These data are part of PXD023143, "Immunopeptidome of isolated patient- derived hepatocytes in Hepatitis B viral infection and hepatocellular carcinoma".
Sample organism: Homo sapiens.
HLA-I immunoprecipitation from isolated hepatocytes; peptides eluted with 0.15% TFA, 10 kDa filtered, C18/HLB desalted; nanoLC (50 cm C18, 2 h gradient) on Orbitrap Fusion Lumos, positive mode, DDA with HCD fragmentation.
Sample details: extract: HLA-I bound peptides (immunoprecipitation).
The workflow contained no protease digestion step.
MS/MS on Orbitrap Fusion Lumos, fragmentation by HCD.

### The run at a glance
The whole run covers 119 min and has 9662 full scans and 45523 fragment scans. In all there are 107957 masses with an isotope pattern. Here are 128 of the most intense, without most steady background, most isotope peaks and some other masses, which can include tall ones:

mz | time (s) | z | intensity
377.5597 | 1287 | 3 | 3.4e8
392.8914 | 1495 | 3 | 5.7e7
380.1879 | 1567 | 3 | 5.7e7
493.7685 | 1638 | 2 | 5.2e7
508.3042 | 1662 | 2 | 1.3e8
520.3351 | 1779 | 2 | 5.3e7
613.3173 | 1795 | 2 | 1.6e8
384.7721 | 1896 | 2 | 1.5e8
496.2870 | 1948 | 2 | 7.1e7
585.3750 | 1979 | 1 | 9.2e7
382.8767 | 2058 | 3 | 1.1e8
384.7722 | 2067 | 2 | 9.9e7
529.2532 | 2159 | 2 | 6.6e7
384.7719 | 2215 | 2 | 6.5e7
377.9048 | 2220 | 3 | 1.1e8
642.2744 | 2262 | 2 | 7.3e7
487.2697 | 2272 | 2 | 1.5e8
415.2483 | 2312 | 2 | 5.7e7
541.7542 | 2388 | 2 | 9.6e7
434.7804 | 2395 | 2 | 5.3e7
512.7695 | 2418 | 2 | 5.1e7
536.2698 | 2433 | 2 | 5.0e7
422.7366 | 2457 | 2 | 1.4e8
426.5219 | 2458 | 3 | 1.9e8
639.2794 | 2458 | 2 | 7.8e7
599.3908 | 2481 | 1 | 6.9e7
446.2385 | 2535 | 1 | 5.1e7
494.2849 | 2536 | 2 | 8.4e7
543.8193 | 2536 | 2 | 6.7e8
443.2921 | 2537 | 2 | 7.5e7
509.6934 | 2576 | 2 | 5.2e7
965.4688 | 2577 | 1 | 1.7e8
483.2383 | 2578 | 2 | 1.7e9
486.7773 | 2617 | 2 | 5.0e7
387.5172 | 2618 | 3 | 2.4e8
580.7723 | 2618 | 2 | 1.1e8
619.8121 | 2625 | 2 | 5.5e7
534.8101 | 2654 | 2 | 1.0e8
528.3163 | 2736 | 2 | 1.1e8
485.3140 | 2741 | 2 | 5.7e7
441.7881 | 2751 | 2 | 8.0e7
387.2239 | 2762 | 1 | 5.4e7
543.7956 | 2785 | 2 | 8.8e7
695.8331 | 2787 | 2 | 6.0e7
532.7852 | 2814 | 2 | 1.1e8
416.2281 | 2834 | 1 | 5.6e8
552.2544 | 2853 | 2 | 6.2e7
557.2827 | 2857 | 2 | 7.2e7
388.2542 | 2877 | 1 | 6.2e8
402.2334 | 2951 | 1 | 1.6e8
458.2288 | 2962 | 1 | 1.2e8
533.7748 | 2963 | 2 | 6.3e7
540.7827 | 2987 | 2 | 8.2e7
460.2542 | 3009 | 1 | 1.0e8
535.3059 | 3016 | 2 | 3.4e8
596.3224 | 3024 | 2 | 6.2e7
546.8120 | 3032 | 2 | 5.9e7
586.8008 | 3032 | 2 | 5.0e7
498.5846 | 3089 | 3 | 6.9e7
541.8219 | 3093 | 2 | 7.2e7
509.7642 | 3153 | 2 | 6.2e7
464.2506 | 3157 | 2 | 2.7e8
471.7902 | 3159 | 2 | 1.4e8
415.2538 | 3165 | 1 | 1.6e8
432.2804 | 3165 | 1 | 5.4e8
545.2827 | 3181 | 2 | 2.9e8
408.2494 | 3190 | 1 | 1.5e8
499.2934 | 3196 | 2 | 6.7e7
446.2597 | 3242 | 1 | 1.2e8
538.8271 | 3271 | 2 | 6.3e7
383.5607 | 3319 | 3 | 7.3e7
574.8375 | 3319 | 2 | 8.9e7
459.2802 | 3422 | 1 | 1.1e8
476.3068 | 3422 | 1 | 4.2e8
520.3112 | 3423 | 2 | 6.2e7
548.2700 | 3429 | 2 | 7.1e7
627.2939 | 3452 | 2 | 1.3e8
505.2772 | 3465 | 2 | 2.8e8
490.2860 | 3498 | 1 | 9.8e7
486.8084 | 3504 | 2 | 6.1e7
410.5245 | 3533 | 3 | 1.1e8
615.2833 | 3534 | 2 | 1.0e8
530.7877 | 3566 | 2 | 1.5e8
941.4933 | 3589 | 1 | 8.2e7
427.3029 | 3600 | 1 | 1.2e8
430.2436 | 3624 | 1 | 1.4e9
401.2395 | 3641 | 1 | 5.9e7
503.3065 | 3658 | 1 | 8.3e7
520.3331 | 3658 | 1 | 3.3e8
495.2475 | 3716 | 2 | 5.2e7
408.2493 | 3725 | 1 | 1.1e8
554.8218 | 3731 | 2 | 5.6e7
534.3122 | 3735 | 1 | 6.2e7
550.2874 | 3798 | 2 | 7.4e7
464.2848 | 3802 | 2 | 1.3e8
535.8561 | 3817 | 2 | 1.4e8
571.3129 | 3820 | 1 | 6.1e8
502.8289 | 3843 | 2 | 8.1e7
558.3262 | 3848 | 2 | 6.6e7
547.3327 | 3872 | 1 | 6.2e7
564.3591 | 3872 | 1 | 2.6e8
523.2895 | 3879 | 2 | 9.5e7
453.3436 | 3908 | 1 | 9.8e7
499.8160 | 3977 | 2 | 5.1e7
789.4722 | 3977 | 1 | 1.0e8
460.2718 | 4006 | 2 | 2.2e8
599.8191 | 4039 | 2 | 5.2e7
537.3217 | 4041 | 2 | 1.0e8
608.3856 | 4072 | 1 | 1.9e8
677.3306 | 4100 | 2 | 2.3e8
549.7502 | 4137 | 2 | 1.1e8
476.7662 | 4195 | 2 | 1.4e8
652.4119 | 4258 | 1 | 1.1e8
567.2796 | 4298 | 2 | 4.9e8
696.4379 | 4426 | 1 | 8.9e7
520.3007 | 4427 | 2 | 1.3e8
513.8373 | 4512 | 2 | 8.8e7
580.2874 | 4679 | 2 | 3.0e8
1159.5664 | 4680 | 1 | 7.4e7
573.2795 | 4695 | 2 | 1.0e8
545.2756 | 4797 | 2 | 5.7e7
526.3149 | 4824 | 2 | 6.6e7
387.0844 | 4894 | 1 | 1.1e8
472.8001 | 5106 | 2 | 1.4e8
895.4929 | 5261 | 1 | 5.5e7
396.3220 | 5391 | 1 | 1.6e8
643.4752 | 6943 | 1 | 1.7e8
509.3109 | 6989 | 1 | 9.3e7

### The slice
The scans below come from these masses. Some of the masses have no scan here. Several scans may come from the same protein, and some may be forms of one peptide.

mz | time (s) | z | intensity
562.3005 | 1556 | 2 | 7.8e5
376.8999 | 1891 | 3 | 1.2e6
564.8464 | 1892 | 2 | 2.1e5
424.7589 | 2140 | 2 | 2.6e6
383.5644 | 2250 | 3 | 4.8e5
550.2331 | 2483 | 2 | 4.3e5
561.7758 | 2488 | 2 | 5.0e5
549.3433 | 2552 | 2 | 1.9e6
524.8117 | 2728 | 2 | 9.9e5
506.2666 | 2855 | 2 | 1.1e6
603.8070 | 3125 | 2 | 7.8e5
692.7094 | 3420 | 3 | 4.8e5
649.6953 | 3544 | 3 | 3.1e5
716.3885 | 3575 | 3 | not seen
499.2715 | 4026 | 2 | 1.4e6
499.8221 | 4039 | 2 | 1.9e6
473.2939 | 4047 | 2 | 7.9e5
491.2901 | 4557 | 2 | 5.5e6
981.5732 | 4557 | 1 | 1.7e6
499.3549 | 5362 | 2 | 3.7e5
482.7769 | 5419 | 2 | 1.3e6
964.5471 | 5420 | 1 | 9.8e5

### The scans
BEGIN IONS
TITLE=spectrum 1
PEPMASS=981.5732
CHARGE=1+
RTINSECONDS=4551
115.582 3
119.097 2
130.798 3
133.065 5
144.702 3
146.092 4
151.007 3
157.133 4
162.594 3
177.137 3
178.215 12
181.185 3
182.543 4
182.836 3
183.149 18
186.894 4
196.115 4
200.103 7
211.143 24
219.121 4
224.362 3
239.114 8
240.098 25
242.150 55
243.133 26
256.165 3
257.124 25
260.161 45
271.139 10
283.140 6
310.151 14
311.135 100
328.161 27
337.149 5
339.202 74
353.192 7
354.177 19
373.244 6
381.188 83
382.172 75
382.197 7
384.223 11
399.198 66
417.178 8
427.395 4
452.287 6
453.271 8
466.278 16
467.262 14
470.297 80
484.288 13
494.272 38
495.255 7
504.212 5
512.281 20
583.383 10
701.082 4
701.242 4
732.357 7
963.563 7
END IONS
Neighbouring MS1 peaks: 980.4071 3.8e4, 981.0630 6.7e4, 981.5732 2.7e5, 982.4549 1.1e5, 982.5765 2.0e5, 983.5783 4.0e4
Interpreted peaks: 260.161: y2, 373.244: y3, 470.297: y4, 583.383: y5, 257.124: b2, 328.161: b3, 399.198: b4, 512.281: b5, 242.150: y2-H2O, 452.287: y4-H2O, 453.271: y4-NH3, 381.188: b4-H2O, 382.172: b4-NH3, 494.272: b5-H2O, 495.255: b5-NH3, 484.288: a5, 963.563: precursor-H2O, 183.149: internal IP-CO, 200.103: internal QA, 211.143: internal IP, 256.165: internal AAI, 271.139: internal QAA, 339.202: internal PIQ, 384.223: internal QAAI
ID: QQAAIPIQI [near certain]
Source protein: Large proline-rich protein BAG6 (BAG6, P46379)

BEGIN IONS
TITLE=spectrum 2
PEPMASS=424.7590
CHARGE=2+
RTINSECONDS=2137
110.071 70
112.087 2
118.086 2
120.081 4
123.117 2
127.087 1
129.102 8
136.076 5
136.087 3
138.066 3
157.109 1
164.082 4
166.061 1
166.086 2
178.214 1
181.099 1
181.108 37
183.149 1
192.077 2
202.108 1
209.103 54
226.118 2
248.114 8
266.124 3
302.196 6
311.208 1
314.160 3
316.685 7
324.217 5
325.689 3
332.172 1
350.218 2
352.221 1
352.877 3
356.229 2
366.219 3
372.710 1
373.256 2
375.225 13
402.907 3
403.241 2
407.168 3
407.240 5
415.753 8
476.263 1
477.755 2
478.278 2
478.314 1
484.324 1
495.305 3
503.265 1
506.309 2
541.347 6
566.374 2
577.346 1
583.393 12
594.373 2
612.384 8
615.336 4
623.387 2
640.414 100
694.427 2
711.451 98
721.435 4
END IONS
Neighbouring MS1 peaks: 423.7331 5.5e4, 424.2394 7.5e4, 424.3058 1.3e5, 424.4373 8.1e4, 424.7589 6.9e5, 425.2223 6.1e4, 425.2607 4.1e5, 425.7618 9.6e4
Interpreted peaks: 118.086: y1, 373.256: y3, 583.393: y5, 640.414: y6, 711.451: y7, 356.229: y7(2+), 209.103: b2, 266.124: b3, 476.263: b5, 316.685: b6(2+), 366.219: b7(2+), 623.387: y6-NH3, 694.427: y7-NH3, 248.114: b3-H2O, 615.336: b6-NH3, 181.108: a2, 415.753: precursor-H2O(2+), 226.118: internal AGP, 110.071: immonium H, 112.087: immonium R-NH3
ID: HAGPIRVV [near certain]
Source protein: Alanyl-tRNA editing protein Aarsd1 (AARSD1, Q9BTE6)

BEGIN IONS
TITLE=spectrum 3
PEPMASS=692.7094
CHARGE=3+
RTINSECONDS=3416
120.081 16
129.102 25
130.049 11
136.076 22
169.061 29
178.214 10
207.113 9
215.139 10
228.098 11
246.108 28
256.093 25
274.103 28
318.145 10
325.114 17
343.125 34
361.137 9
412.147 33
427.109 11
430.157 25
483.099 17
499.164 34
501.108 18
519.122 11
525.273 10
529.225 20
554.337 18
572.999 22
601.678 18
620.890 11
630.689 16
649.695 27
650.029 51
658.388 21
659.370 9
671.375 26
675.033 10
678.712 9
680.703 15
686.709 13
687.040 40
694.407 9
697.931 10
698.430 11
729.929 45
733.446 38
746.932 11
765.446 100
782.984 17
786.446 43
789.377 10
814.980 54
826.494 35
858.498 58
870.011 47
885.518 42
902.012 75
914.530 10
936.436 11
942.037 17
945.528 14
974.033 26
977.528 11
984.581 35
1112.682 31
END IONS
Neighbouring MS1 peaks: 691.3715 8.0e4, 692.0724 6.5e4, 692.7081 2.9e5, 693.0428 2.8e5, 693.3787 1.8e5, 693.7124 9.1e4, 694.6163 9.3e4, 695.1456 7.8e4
Interpreted peaks: 658.388: y5, 786.446: y6, 885.518: y7, 984.581: y8, 1112.682: y9, 620.890: y10(2+), 694.407: y11(2+), 729.929: y12(2+), 765.446: y13(2+), 814.980: y14(2+), 858.498: y15(2+), 902.012: y16(2+), 601.678: y16(3+), 945.528: y17(2+), 630.689: y17(3+), 974.033: y18(2+), 649.695: y18(3+), 130.049: b1, 274.103: b3, 361.137: b4, 697.931: y12-CH4SO(2+), 733.446: y13-CH4SO(2+), 782.984: y14-CH4SO(2+), 826.494: y15-CH4SO(2+), 870.011: y16-CH4SO(2+), 942.037: y18-CH4SO(2+), 169.061: b2-H2O, 256.093: b3-H2O, 343.125: b4-H2O, 430.157: b5-H2O, 529.225: b6-H2O, 246.108: a3, 671.375: precursor-CH4SO(3+), 686.709: precursor-H2O(3+), 687.040: precursor-NH3(3+), 650.029: y18(3+) M+1, 698.430: y12-CH4SO(2+) M+1
ID: [Acetyl]-SGSSSVAAM[Oxidation]KKVVQQLRLE [near certain]
Source protein: Guanine nucleotide-binding protein G(I)/G(S)/G(O) subunit gamma-5 (GNG5, P63218)

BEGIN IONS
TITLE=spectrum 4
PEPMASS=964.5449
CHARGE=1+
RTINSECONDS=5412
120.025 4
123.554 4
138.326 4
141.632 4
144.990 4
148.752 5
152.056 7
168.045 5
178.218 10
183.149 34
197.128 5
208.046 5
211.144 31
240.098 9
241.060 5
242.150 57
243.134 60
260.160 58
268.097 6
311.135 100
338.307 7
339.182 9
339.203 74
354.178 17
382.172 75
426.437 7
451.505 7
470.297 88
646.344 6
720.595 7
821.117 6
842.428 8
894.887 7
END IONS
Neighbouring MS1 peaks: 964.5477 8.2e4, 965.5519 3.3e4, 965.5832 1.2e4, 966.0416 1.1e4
Compared with scan 1, the neutral mass is about 17.03 Da lighter. Shared peaks include scan 1's y2 and y4. Moved by the same mass: scan 1's b2 to 240.098, b3 to 311.135, b4 to 382.172.
Interpreted peaks: 260.160: y2, 470.297: y4, 240.098: b2, 311.135: b3, 382.172: b4, 242.150: y2-H2O, 354.178: a4, 183.149: internal IP-CO, 211.144: internal IP, 339.203: internal PIQ
ID: [Gln->pyro-Glu]-QQAAIPIQI [near certain]
Source protein: Large proline-rich protein BAG6 (BAG6, P46379)

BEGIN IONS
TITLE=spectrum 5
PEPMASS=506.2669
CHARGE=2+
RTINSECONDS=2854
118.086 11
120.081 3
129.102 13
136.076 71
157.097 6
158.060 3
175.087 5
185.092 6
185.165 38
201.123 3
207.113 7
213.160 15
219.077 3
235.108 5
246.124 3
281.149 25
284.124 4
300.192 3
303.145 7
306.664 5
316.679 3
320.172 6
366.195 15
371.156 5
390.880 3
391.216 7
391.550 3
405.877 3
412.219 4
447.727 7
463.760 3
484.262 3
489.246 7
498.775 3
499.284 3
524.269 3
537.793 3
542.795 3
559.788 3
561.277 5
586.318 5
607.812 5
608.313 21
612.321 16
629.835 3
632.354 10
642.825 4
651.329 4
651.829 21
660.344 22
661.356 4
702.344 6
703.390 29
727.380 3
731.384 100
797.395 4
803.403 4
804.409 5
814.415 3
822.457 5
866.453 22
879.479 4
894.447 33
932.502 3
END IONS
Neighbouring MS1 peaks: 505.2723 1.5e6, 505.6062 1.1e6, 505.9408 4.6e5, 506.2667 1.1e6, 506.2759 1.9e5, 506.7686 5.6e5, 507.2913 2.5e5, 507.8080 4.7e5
Interpreted peaks: 118.086: y1, 281.149: y2, 320.172: b2, 561.277: b5, 660.344: b6, 731.384: b7, 366.195: b7(2+), 894.447: b8, 447.727: b8(2+), 303.145: b2-NH3, 632.354: a6, 703.390: a7, 866.453: a8, 207.113: internal AY-CO, 235.108: internal AY, 412.219: internal PGSVA, 136.076: immonium Y
ID: YRPGSVAYV [near certain]
Source protein: ATP-citrate synthase (ACLY, P53396)

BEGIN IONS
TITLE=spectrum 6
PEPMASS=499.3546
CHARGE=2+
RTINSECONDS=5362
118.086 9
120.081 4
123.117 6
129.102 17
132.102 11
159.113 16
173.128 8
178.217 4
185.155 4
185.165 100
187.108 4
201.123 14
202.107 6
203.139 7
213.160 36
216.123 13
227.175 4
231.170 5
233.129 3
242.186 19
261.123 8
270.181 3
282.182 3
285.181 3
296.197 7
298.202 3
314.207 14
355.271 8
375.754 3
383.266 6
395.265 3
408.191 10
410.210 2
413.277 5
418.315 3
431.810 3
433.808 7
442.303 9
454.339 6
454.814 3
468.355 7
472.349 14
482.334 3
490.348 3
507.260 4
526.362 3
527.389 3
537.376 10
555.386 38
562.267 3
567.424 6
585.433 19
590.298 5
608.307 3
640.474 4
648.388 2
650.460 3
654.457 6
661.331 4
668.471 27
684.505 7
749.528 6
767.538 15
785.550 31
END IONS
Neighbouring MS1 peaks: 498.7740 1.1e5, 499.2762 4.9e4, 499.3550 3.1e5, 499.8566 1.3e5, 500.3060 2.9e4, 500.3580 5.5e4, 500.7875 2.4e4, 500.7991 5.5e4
Interpreted peaks: 118.086: y1, 231.170: y2, 472.349: y4, 585.433: y5, 684.505: y6, 785.550: y7, 213.160: b2, 314.207: b3, 413.277: b4, 526.362: b5, 654.457: b6, 767.538: b7, 454.339: y4-H2O, 433.808: y8-H2O(2+), 296.197: b3-H2O, 395.265: b4-H2O, 749.528: b7-H2O, 431.810: b8-H2O(2+), 185.165: a2, 490.348: precursor-H2O(2+), 173.128: internal VT-CO, 201.123: internal VT, 227.175: internal LL, 242.186: internal LK, 355.271: internal LKL, 442.303: internal TVLK, 468.355: internal LKLL
ID: IVTVLKLLV [near certain]
Source protein: Alanine aminotransferase 1 (GPT, P24298)

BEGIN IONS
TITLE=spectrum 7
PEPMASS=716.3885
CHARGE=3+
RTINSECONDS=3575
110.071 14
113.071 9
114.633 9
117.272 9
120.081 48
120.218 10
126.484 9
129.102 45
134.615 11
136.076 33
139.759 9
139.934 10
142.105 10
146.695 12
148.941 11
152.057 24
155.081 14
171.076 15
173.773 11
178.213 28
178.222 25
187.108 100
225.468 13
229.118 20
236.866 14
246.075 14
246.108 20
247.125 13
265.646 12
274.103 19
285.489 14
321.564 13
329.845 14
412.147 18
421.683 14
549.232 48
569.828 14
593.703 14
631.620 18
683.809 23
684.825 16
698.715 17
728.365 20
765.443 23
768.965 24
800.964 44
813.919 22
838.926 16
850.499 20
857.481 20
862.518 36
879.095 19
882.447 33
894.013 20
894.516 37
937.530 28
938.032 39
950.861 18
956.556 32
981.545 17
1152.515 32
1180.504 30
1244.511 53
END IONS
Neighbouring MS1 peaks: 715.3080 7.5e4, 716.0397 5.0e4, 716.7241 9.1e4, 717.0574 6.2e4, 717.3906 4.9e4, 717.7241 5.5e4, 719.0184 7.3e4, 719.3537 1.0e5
Compared with scan 3, the neutral mass is about 71.04 Da heavier. Shared peaks include that scan's b3. Shifted by that mass, divided by the ion's charge: scan 3's y6 to 857.481 (y7 here), y7 to 956.556 (y8 here), y12(2+) to 765.443 (y13(2+) here), y13(2+) to 800.964 (y14(2+) here), y14(2+) to 850.499 (y15(2+) here).
Interpreted peaks: 857.481: y7, 956.556: y8, 765.443: y13(2+), 800.964: y14(2+), 850.499: y15(2+), 894.013: y16(2+), 937.530: y17(2+), 274.103: b3, 768.965: y14-CH4SO(2+), 246.108: a3, 894.516: y16(2+) M+1, 938.032: y17(2+) M+1
ID: [Acetyl]-SGSSSVAAM[Oxidation]KKVVQQLRLEA [very likely]
Source protein: Guanine nucleotide-binding protein G(I)/G(S)/G(O) subunit gamma-5 (GNG5, P63218)

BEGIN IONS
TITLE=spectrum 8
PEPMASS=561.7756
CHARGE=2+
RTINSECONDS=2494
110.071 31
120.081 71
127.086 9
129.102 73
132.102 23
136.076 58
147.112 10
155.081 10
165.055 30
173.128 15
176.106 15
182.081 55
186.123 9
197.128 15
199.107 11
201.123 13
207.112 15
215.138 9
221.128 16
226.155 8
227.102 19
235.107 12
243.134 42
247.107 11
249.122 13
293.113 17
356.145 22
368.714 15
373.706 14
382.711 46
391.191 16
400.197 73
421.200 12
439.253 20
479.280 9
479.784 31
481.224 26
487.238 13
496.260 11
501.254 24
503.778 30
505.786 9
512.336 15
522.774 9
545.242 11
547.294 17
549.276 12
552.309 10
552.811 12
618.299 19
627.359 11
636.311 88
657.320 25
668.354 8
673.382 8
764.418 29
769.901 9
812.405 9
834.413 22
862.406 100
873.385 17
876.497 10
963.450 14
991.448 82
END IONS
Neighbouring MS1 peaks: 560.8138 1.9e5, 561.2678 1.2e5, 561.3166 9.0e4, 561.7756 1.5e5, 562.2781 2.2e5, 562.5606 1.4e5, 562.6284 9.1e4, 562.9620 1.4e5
Interpreted peaks: 132.102: y1, 487.238: y4, 549.276: b4, 636.311: b5, 862.406: b7, 991.448: b8, 243.134: y2-H2O, 618.299: b5-H2O, 834.413: a7, 963.450: a8, 356.145: internal PEE, 136.076: immonium Y
ID: RQYTSPEEI [near certain]
Source protein: 28 kDa heat- and acid-stable phosphoprotein (PDAP1, Q13442)

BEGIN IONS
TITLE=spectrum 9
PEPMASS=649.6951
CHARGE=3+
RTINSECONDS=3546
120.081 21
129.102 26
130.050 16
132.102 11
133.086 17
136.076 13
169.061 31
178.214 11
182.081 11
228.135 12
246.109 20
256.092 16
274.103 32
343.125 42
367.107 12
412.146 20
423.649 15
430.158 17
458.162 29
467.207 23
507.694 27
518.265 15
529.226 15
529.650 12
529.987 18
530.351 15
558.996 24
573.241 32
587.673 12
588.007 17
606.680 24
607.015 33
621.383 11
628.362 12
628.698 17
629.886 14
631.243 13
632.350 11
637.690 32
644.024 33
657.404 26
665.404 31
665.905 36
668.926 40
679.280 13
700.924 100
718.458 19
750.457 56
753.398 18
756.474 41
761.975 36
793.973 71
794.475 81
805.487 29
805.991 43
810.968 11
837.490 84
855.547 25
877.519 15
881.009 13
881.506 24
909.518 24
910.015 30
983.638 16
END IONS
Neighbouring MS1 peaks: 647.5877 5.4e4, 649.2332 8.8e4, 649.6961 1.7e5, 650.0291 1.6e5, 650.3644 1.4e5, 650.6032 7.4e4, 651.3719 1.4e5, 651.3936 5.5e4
Relative to scan 3, the neutral mass is about 129.04 Da lighter. Recurring here: that scan's b1 and b3. Moved by the same mass, divided by the ion's charge: scan 3's y6 to 657.404 (y5 here), y7 to 756.474 (y6 here), y8 to 855.547 (y7 here), y9 to 983.638 (y8 here), y11(2+) to 629.886 (y10(2+) here).
Interpreted peaks: 132.102: y1, 657.404: y5, 756.474: y6, 855.547: y7, 983.638: y8, 629.886: y10(2+), 665.404: y11(2+), 700.924: y12(2+), 750.457: y13(2+), 793.973: y14(2+), 837.490: y15(2+), 881.009: y16(2+), 587.673: y16(3+), 909.518: y17(2+), 606.680: y17(3+), 130.050: b1, 274.103: b3, 668.926: y12-CH4SO(2+), 718.458: y13-CH4SO(2+), 761.975: y14-CH4SO(2+), 805.487: y15-CH4SO(2+), 877.519: y17-CH4SO(2+), 169.061: b2-H2O, 256.092: b3-H2O, 343.125: b4-H2O, 430.158: b5-H2O, 529.226: b6-H2O, 246.109: a3, 628.362: precursor-CH4SO(3+), 644.024: precursor-NH3(3+), 228.135: internal VQ, 588.007: y16(3+) M+1, 607.015: y17(3+) M+1, 628.698: precursor-CH4SO(3+) M+1, 665.905: y11(2+) M+1, 794.475: y14(2+) M+1, 805.991: y15-CH4SO(2+) M+1, 881.506: y16(2+) M+1, 910.015: y17(2+) M+1
ID: [Acetyl]-SGSSSVAAM[Oxidation]KKVVQQLRL [near certain]
Source protein: Guanine nucleotide-binding protein G(I)/G(S)/G(O) subunit gamma-5 (GNG5, P63218)

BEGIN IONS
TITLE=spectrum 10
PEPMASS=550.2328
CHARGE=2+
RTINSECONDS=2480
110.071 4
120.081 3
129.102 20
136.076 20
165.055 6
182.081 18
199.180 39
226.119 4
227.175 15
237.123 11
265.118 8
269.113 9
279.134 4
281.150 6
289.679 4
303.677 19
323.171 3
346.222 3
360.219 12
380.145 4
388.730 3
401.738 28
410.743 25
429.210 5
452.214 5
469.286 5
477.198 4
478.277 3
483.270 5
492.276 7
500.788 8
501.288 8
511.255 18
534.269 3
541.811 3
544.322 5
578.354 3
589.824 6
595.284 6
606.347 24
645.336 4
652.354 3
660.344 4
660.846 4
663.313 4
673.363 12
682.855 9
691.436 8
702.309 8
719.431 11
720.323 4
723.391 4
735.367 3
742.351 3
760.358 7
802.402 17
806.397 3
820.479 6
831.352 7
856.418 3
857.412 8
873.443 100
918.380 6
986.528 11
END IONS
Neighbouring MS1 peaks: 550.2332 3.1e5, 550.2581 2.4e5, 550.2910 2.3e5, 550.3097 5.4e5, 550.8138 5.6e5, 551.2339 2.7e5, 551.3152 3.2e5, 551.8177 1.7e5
Interpreted peaks: 182.081: y1, 269.113: y2, 720.323: y6, 265.118: b2, 380.145: b3, 477.198: b4, 702.309: b6, 831.352: b7, 918.380: b8, 237.123: a2, 136.076: immonium Y
ID: YTDPPQESY [near certain]
Source protein: Cell adhesion molecule 1 (CADM1, Q9BY67)
Another precursor seems to contribute: RLAQHITYV/2 at m/z 550.81, with 281.150: y2, 469.286: b4, 606.347: b5, 719.431: b6, 820.479: b7

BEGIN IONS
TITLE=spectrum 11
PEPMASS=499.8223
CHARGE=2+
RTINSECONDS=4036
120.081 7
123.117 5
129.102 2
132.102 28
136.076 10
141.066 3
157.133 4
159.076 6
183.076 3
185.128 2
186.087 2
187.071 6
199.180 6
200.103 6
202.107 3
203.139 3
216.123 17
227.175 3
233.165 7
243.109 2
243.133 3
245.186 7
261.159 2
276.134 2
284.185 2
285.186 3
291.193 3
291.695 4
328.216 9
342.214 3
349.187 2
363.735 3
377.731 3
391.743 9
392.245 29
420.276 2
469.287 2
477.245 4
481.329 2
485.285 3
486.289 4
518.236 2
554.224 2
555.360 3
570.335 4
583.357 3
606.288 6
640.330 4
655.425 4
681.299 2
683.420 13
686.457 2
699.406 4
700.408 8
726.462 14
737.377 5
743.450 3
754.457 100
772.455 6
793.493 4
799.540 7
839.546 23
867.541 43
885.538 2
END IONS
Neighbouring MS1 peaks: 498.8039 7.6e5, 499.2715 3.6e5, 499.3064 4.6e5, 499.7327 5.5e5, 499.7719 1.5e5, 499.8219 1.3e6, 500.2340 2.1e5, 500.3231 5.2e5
Interpreted peaks: 132.102: y1, 245.186: y2, 686.457: y6, 799.540: y7, 200.103: b2, 469.287: b4, 570.335: b5, 683.420: b6, 342.214: b6(2+), 754.457: b7, 377.731: b7(2+), 867.541: b8, 227.175: y2-H2O, 183.076: b2-NH3, 655.425: a6, 726.462: a7, 839.546: a8, 157.133: internal IA-CO, 185.128: internal IA
ID: AQIRTIAII [near certain]
Source protein: ATP-citrate synthase (ACLY, P53396)

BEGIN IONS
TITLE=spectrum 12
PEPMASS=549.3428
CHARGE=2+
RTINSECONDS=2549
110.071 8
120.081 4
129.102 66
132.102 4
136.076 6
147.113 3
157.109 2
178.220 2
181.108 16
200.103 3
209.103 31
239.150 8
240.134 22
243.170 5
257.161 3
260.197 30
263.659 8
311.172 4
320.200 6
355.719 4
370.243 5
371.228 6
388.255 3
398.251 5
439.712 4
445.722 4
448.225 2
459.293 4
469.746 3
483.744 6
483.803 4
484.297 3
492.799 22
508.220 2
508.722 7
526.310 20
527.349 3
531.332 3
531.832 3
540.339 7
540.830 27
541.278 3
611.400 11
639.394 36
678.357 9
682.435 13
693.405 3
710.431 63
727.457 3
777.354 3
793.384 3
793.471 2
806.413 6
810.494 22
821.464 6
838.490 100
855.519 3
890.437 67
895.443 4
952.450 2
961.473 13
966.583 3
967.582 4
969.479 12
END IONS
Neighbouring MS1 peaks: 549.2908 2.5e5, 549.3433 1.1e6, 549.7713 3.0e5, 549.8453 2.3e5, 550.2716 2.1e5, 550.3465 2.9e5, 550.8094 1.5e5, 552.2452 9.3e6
Interpreted peaks: 132.102: y1, 260.197: y2, 388.255: y3, 459.293: y4, 398.251: b3, 526.310: b4, 263.659: b4(2+), 639.394: b5, 320.200: b5(2+), 710.431: b6, 355.719: b6(2+), 838.490: b7, 966.583: b8, 243.170: y2-NH3, 370.243: y3-H2O, 371.228: y3-NH3, 693.405: b6-NH3, 821.464: b7-NH3, 611.400: a5, 682.435: a6, 810.494: a7, 540.339: precursor-H2O(2+), 540.830: precursor-NH3(2+), 200.103: internal AQ, 257.161: internal QK, 967.582: b8 M+1
ID: RQIQLAQKL [near certain]
Source protein: Hepatocyte growth factor-regulated tyrosine kinase substrate (HGS, O14964)

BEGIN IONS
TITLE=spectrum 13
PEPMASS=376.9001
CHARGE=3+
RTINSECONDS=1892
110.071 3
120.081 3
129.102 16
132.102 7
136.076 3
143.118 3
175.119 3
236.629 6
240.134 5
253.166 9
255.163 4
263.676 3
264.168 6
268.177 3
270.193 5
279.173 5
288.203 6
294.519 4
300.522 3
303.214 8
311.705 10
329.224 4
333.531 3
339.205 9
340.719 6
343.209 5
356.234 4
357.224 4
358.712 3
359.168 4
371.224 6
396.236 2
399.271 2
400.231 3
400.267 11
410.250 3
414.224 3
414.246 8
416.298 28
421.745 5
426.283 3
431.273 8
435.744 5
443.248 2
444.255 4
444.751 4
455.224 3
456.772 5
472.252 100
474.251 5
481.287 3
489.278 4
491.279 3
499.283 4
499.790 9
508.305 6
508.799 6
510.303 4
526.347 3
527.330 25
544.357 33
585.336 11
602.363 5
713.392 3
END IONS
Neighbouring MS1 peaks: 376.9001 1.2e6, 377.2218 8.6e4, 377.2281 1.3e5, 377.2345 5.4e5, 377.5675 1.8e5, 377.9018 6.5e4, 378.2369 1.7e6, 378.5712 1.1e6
Interpreted peaks: 132.102: y1, 288.203: y2, 416.298: y3, 544.357: y4, 329.224: y5(2+), 508.305: y8(2+), 339.205: y8(3+), 270.193: b2, 357.224: b3, 472.252: b4, 236.629: b4(2+), 585.336: b5, 713.392: b6, 399.271: y3-NH3, 526.347: y4-H2O, 527.330: y4-NH3, 264.168: y4-NH3(2+), 421.745: y7-NH3(2+), 499.790: y8-NH3(2+), 253.166: b2-NH3, 455.224: b4-NH3, 444.255: a4, 371.224: precursor-NH3(3+), 359.168: internal RSD
ID: LRSDIQKRL [near certain]
Source protein: Large proline-rich protein BAG6 (BAG6, P46379)

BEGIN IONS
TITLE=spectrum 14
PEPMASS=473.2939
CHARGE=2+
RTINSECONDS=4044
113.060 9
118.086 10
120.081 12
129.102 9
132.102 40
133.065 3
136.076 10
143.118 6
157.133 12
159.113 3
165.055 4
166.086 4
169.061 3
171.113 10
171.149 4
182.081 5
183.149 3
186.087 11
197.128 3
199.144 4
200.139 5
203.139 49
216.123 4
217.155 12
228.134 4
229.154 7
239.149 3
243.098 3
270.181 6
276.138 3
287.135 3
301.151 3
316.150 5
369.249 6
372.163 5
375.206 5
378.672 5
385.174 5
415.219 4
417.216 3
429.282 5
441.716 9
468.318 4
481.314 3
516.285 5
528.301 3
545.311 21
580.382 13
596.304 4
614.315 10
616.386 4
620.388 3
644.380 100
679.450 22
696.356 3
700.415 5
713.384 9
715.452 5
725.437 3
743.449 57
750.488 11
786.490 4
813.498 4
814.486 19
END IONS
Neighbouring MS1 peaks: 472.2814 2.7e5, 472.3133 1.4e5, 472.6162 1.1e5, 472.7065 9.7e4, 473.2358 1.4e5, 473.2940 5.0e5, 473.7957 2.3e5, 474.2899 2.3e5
Interpreted peaks: 132.102: y1, 203.139: y2, 276.138: b2, 375.206: b3, 545.311: b5, 644.380: b6, 743.449: b7, 814.486: b8, 481.314: b5-CH4SO, 580.382: b6-CH4SO, 679.450: b7-CH4SO, 725.437: b7-H2O, 750.488: b8-CH4SO, 616.386: a6, 715.452: a7, 786.490: a8, 143.118: internal GL-CO, 171.113: internal GL, 171.149: internal VV-CO, 199.144: internal VV, 270.181: internal VGL, 369.249: internal VGLV, 417.216: internal M[Oxidation]VGL
ID: KM[Oxidation]VGLVVAI [near certain]
Source protein: Pseudouridylate synthase 1 homolog (PUS1, Q9Y606)

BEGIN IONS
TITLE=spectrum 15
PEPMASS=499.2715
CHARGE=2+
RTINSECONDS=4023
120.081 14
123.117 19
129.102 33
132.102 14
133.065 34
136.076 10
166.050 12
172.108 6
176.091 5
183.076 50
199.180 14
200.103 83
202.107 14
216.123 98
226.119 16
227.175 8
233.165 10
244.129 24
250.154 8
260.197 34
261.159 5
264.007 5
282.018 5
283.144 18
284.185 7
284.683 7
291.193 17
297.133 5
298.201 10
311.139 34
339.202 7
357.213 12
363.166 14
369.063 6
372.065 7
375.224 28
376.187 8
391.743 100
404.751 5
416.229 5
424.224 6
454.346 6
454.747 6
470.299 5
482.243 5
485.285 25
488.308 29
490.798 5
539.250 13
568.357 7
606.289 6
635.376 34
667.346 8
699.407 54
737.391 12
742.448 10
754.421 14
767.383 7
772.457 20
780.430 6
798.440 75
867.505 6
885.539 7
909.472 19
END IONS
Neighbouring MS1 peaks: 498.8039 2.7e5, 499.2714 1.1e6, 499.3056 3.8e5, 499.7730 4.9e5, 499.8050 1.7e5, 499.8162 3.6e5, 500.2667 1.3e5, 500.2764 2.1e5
Interpreted peaks: 132.102: y1, 260.197: y2, 375.224: y3, 488.308: y4, 635.376: y5, 798.440: y6, 200.103: b2, 363.166: b3, 357.213: y3-H2O, 470.299: y4-H2O, 780.430: y6-H2O, 909.472: y7-NH3, 454.747: y7-H2O(2+), 183.076: b2-NH3, 606.289: b5-NH3, 172.108: a2, 376.187: internal FLD, 424.224: internal YFL, 539.250: internal YFLD, 120.081: immonium F, 136.076: immonium Y
ID: AQYFLDKI [near certain]
Source protein: Guanine nucleotide-binding protein G(s) subunit alpha isoforms short (GNAS, P63092)

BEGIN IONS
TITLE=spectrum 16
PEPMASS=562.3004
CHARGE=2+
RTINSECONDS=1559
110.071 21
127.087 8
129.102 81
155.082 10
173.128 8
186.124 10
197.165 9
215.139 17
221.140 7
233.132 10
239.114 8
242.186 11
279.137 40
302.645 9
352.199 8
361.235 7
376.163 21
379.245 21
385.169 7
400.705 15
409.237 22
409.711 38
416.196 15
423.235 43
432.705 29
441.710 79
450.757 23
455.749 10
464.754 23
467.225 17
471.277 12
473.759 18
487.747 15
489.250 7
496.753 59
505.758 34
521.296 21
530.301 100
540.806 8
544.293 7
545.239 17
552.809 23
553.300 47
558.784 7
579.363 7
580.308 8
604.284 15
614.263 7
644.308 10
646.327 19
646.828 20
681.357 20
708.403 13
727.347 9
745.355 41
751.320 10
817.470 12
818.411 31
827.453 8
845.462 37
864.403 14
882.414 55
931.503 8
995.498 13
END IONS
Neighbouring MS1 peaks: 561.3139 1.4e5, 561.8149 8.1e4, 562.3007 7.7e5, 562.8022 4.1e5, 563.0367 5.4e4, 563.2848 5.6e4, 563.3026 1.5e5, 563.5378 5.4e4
Interpreted peaks: 279.137: y2, 416.196: y3, 545.239: y4, 644.308: y5, 745.355: y6, 882.414: y7, 441.710: y7(2+), 995.498: y8, 242.186: b2, 379.245: b3, 579.363: b5, 708.403: b6, 845.462: b7, 423.235: b7(2+), 496.753: b8(2+), 215.139: y2-CH4SO, 352.199: y3-CH4SO, 580.308: y5-CH4SO, 681.357: y6-CH4SO, 727.347: y6-H2O, 818.411: y7-CH4SO, 864.403: y7-H2O, 409.711: y7-CH4SO(2+), 432.705: y7-H2O(2+), 931.503: y8-CH4SO, 489.250: y8-H2O(2+), 361.235: b3-H2O, 827.453: b7-H2O, 487.747: b8-H2O(2+), 817.470: a7, 530.301: precursor-CH4SO(2+), 553.300: precursor-H2O(2+), 239.114: internal HT, 467.225: internal HTVE, 110.071: immonium H
ID: KIHTVEHM[Oxidation]I [near certain]
Source protein: RNA-binding protein 47 (RBM47, A0AV96)

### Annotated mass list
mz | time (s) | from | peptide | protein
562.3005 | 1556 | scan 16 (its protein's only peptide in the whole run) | KIHTVEHM[Oxidation]I | RBM47 (rests on one peptide)
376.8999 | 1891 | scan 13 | LRSDIQKRL | BAG6
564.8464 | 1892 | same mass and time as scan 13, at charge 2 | LRSDIQKRL | BAG6
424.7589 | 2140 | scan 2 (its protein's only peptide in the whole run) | HAGPIRVV | AARSD1 (rests on one peptide)
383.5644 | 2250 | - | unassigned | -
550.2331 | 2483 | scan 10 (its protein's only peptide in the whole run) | YTDPPQESY | CADM1 (rests on one peptide)
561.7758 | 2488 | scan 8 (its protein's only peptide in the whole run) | RQYTSPEEI | PDAP1 (rests on one peptide)
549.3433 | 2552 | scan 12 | RQIQLAQKL | HGS
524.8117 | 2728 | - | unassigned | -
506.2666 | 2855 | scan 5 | YRPGSVAYV | ACLY
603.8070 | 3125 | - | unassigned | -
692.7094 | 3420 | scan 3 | [Acetyl]-SGSSSVAAM[Oxidation]KKVVQQLRLE | GNG5
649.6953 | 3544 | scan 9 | [Acetyl]-SGSSSVAAM[Oxidation]KKVVQQLRL | GNG5
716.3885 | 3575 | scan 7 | [Acetyl]-SGSSSVAAM[Oxidation]KKVVQQLRLEA | GNG5
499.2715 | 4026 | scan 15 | AQYFLDKI | GNAS
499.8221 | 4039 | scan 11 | AQIRTIAII | ACLY
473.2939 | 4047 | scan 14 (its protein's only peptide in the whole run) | KM[Oxidation]VGLVVAI | PUS1 (rests on one peptide)
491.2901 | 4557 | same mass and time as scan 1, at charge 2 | QQAAIPIQI | BAG6
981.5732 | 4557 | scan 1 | QQAAIPIQI | BAG6
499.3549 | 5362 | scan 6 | IVTVLKLLV | GPT
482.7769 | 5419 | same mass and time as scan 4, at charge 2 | [Gln->pyro-Glu]-QQAAIPIQI | BAG6
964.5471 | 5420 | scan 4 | [Gln->pyro-Glu]-QQAAIPIQI | BAG6

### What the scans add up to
- Scans 1, 4 and 13: 2 peptides of Large proline-rich protein BAG6 (BAG6, P46379). These scans cover residues 371-379 and 1102-1110 of its 1132 residues.
- Scans 3, 7 and 9: 3 peptides of Guanine nucleotide-binding protein G(I)/G(S)/G(O) subunit gamma-5 (GNG5, P63218). These scans cover residues 2-21 of its 68 residues.
- Scans 5 and 11: 2 peptides of ATP-citrate synthase (ACLY, P53396). These scans cover residues 589-597 and 652-660 of its 1101 residues.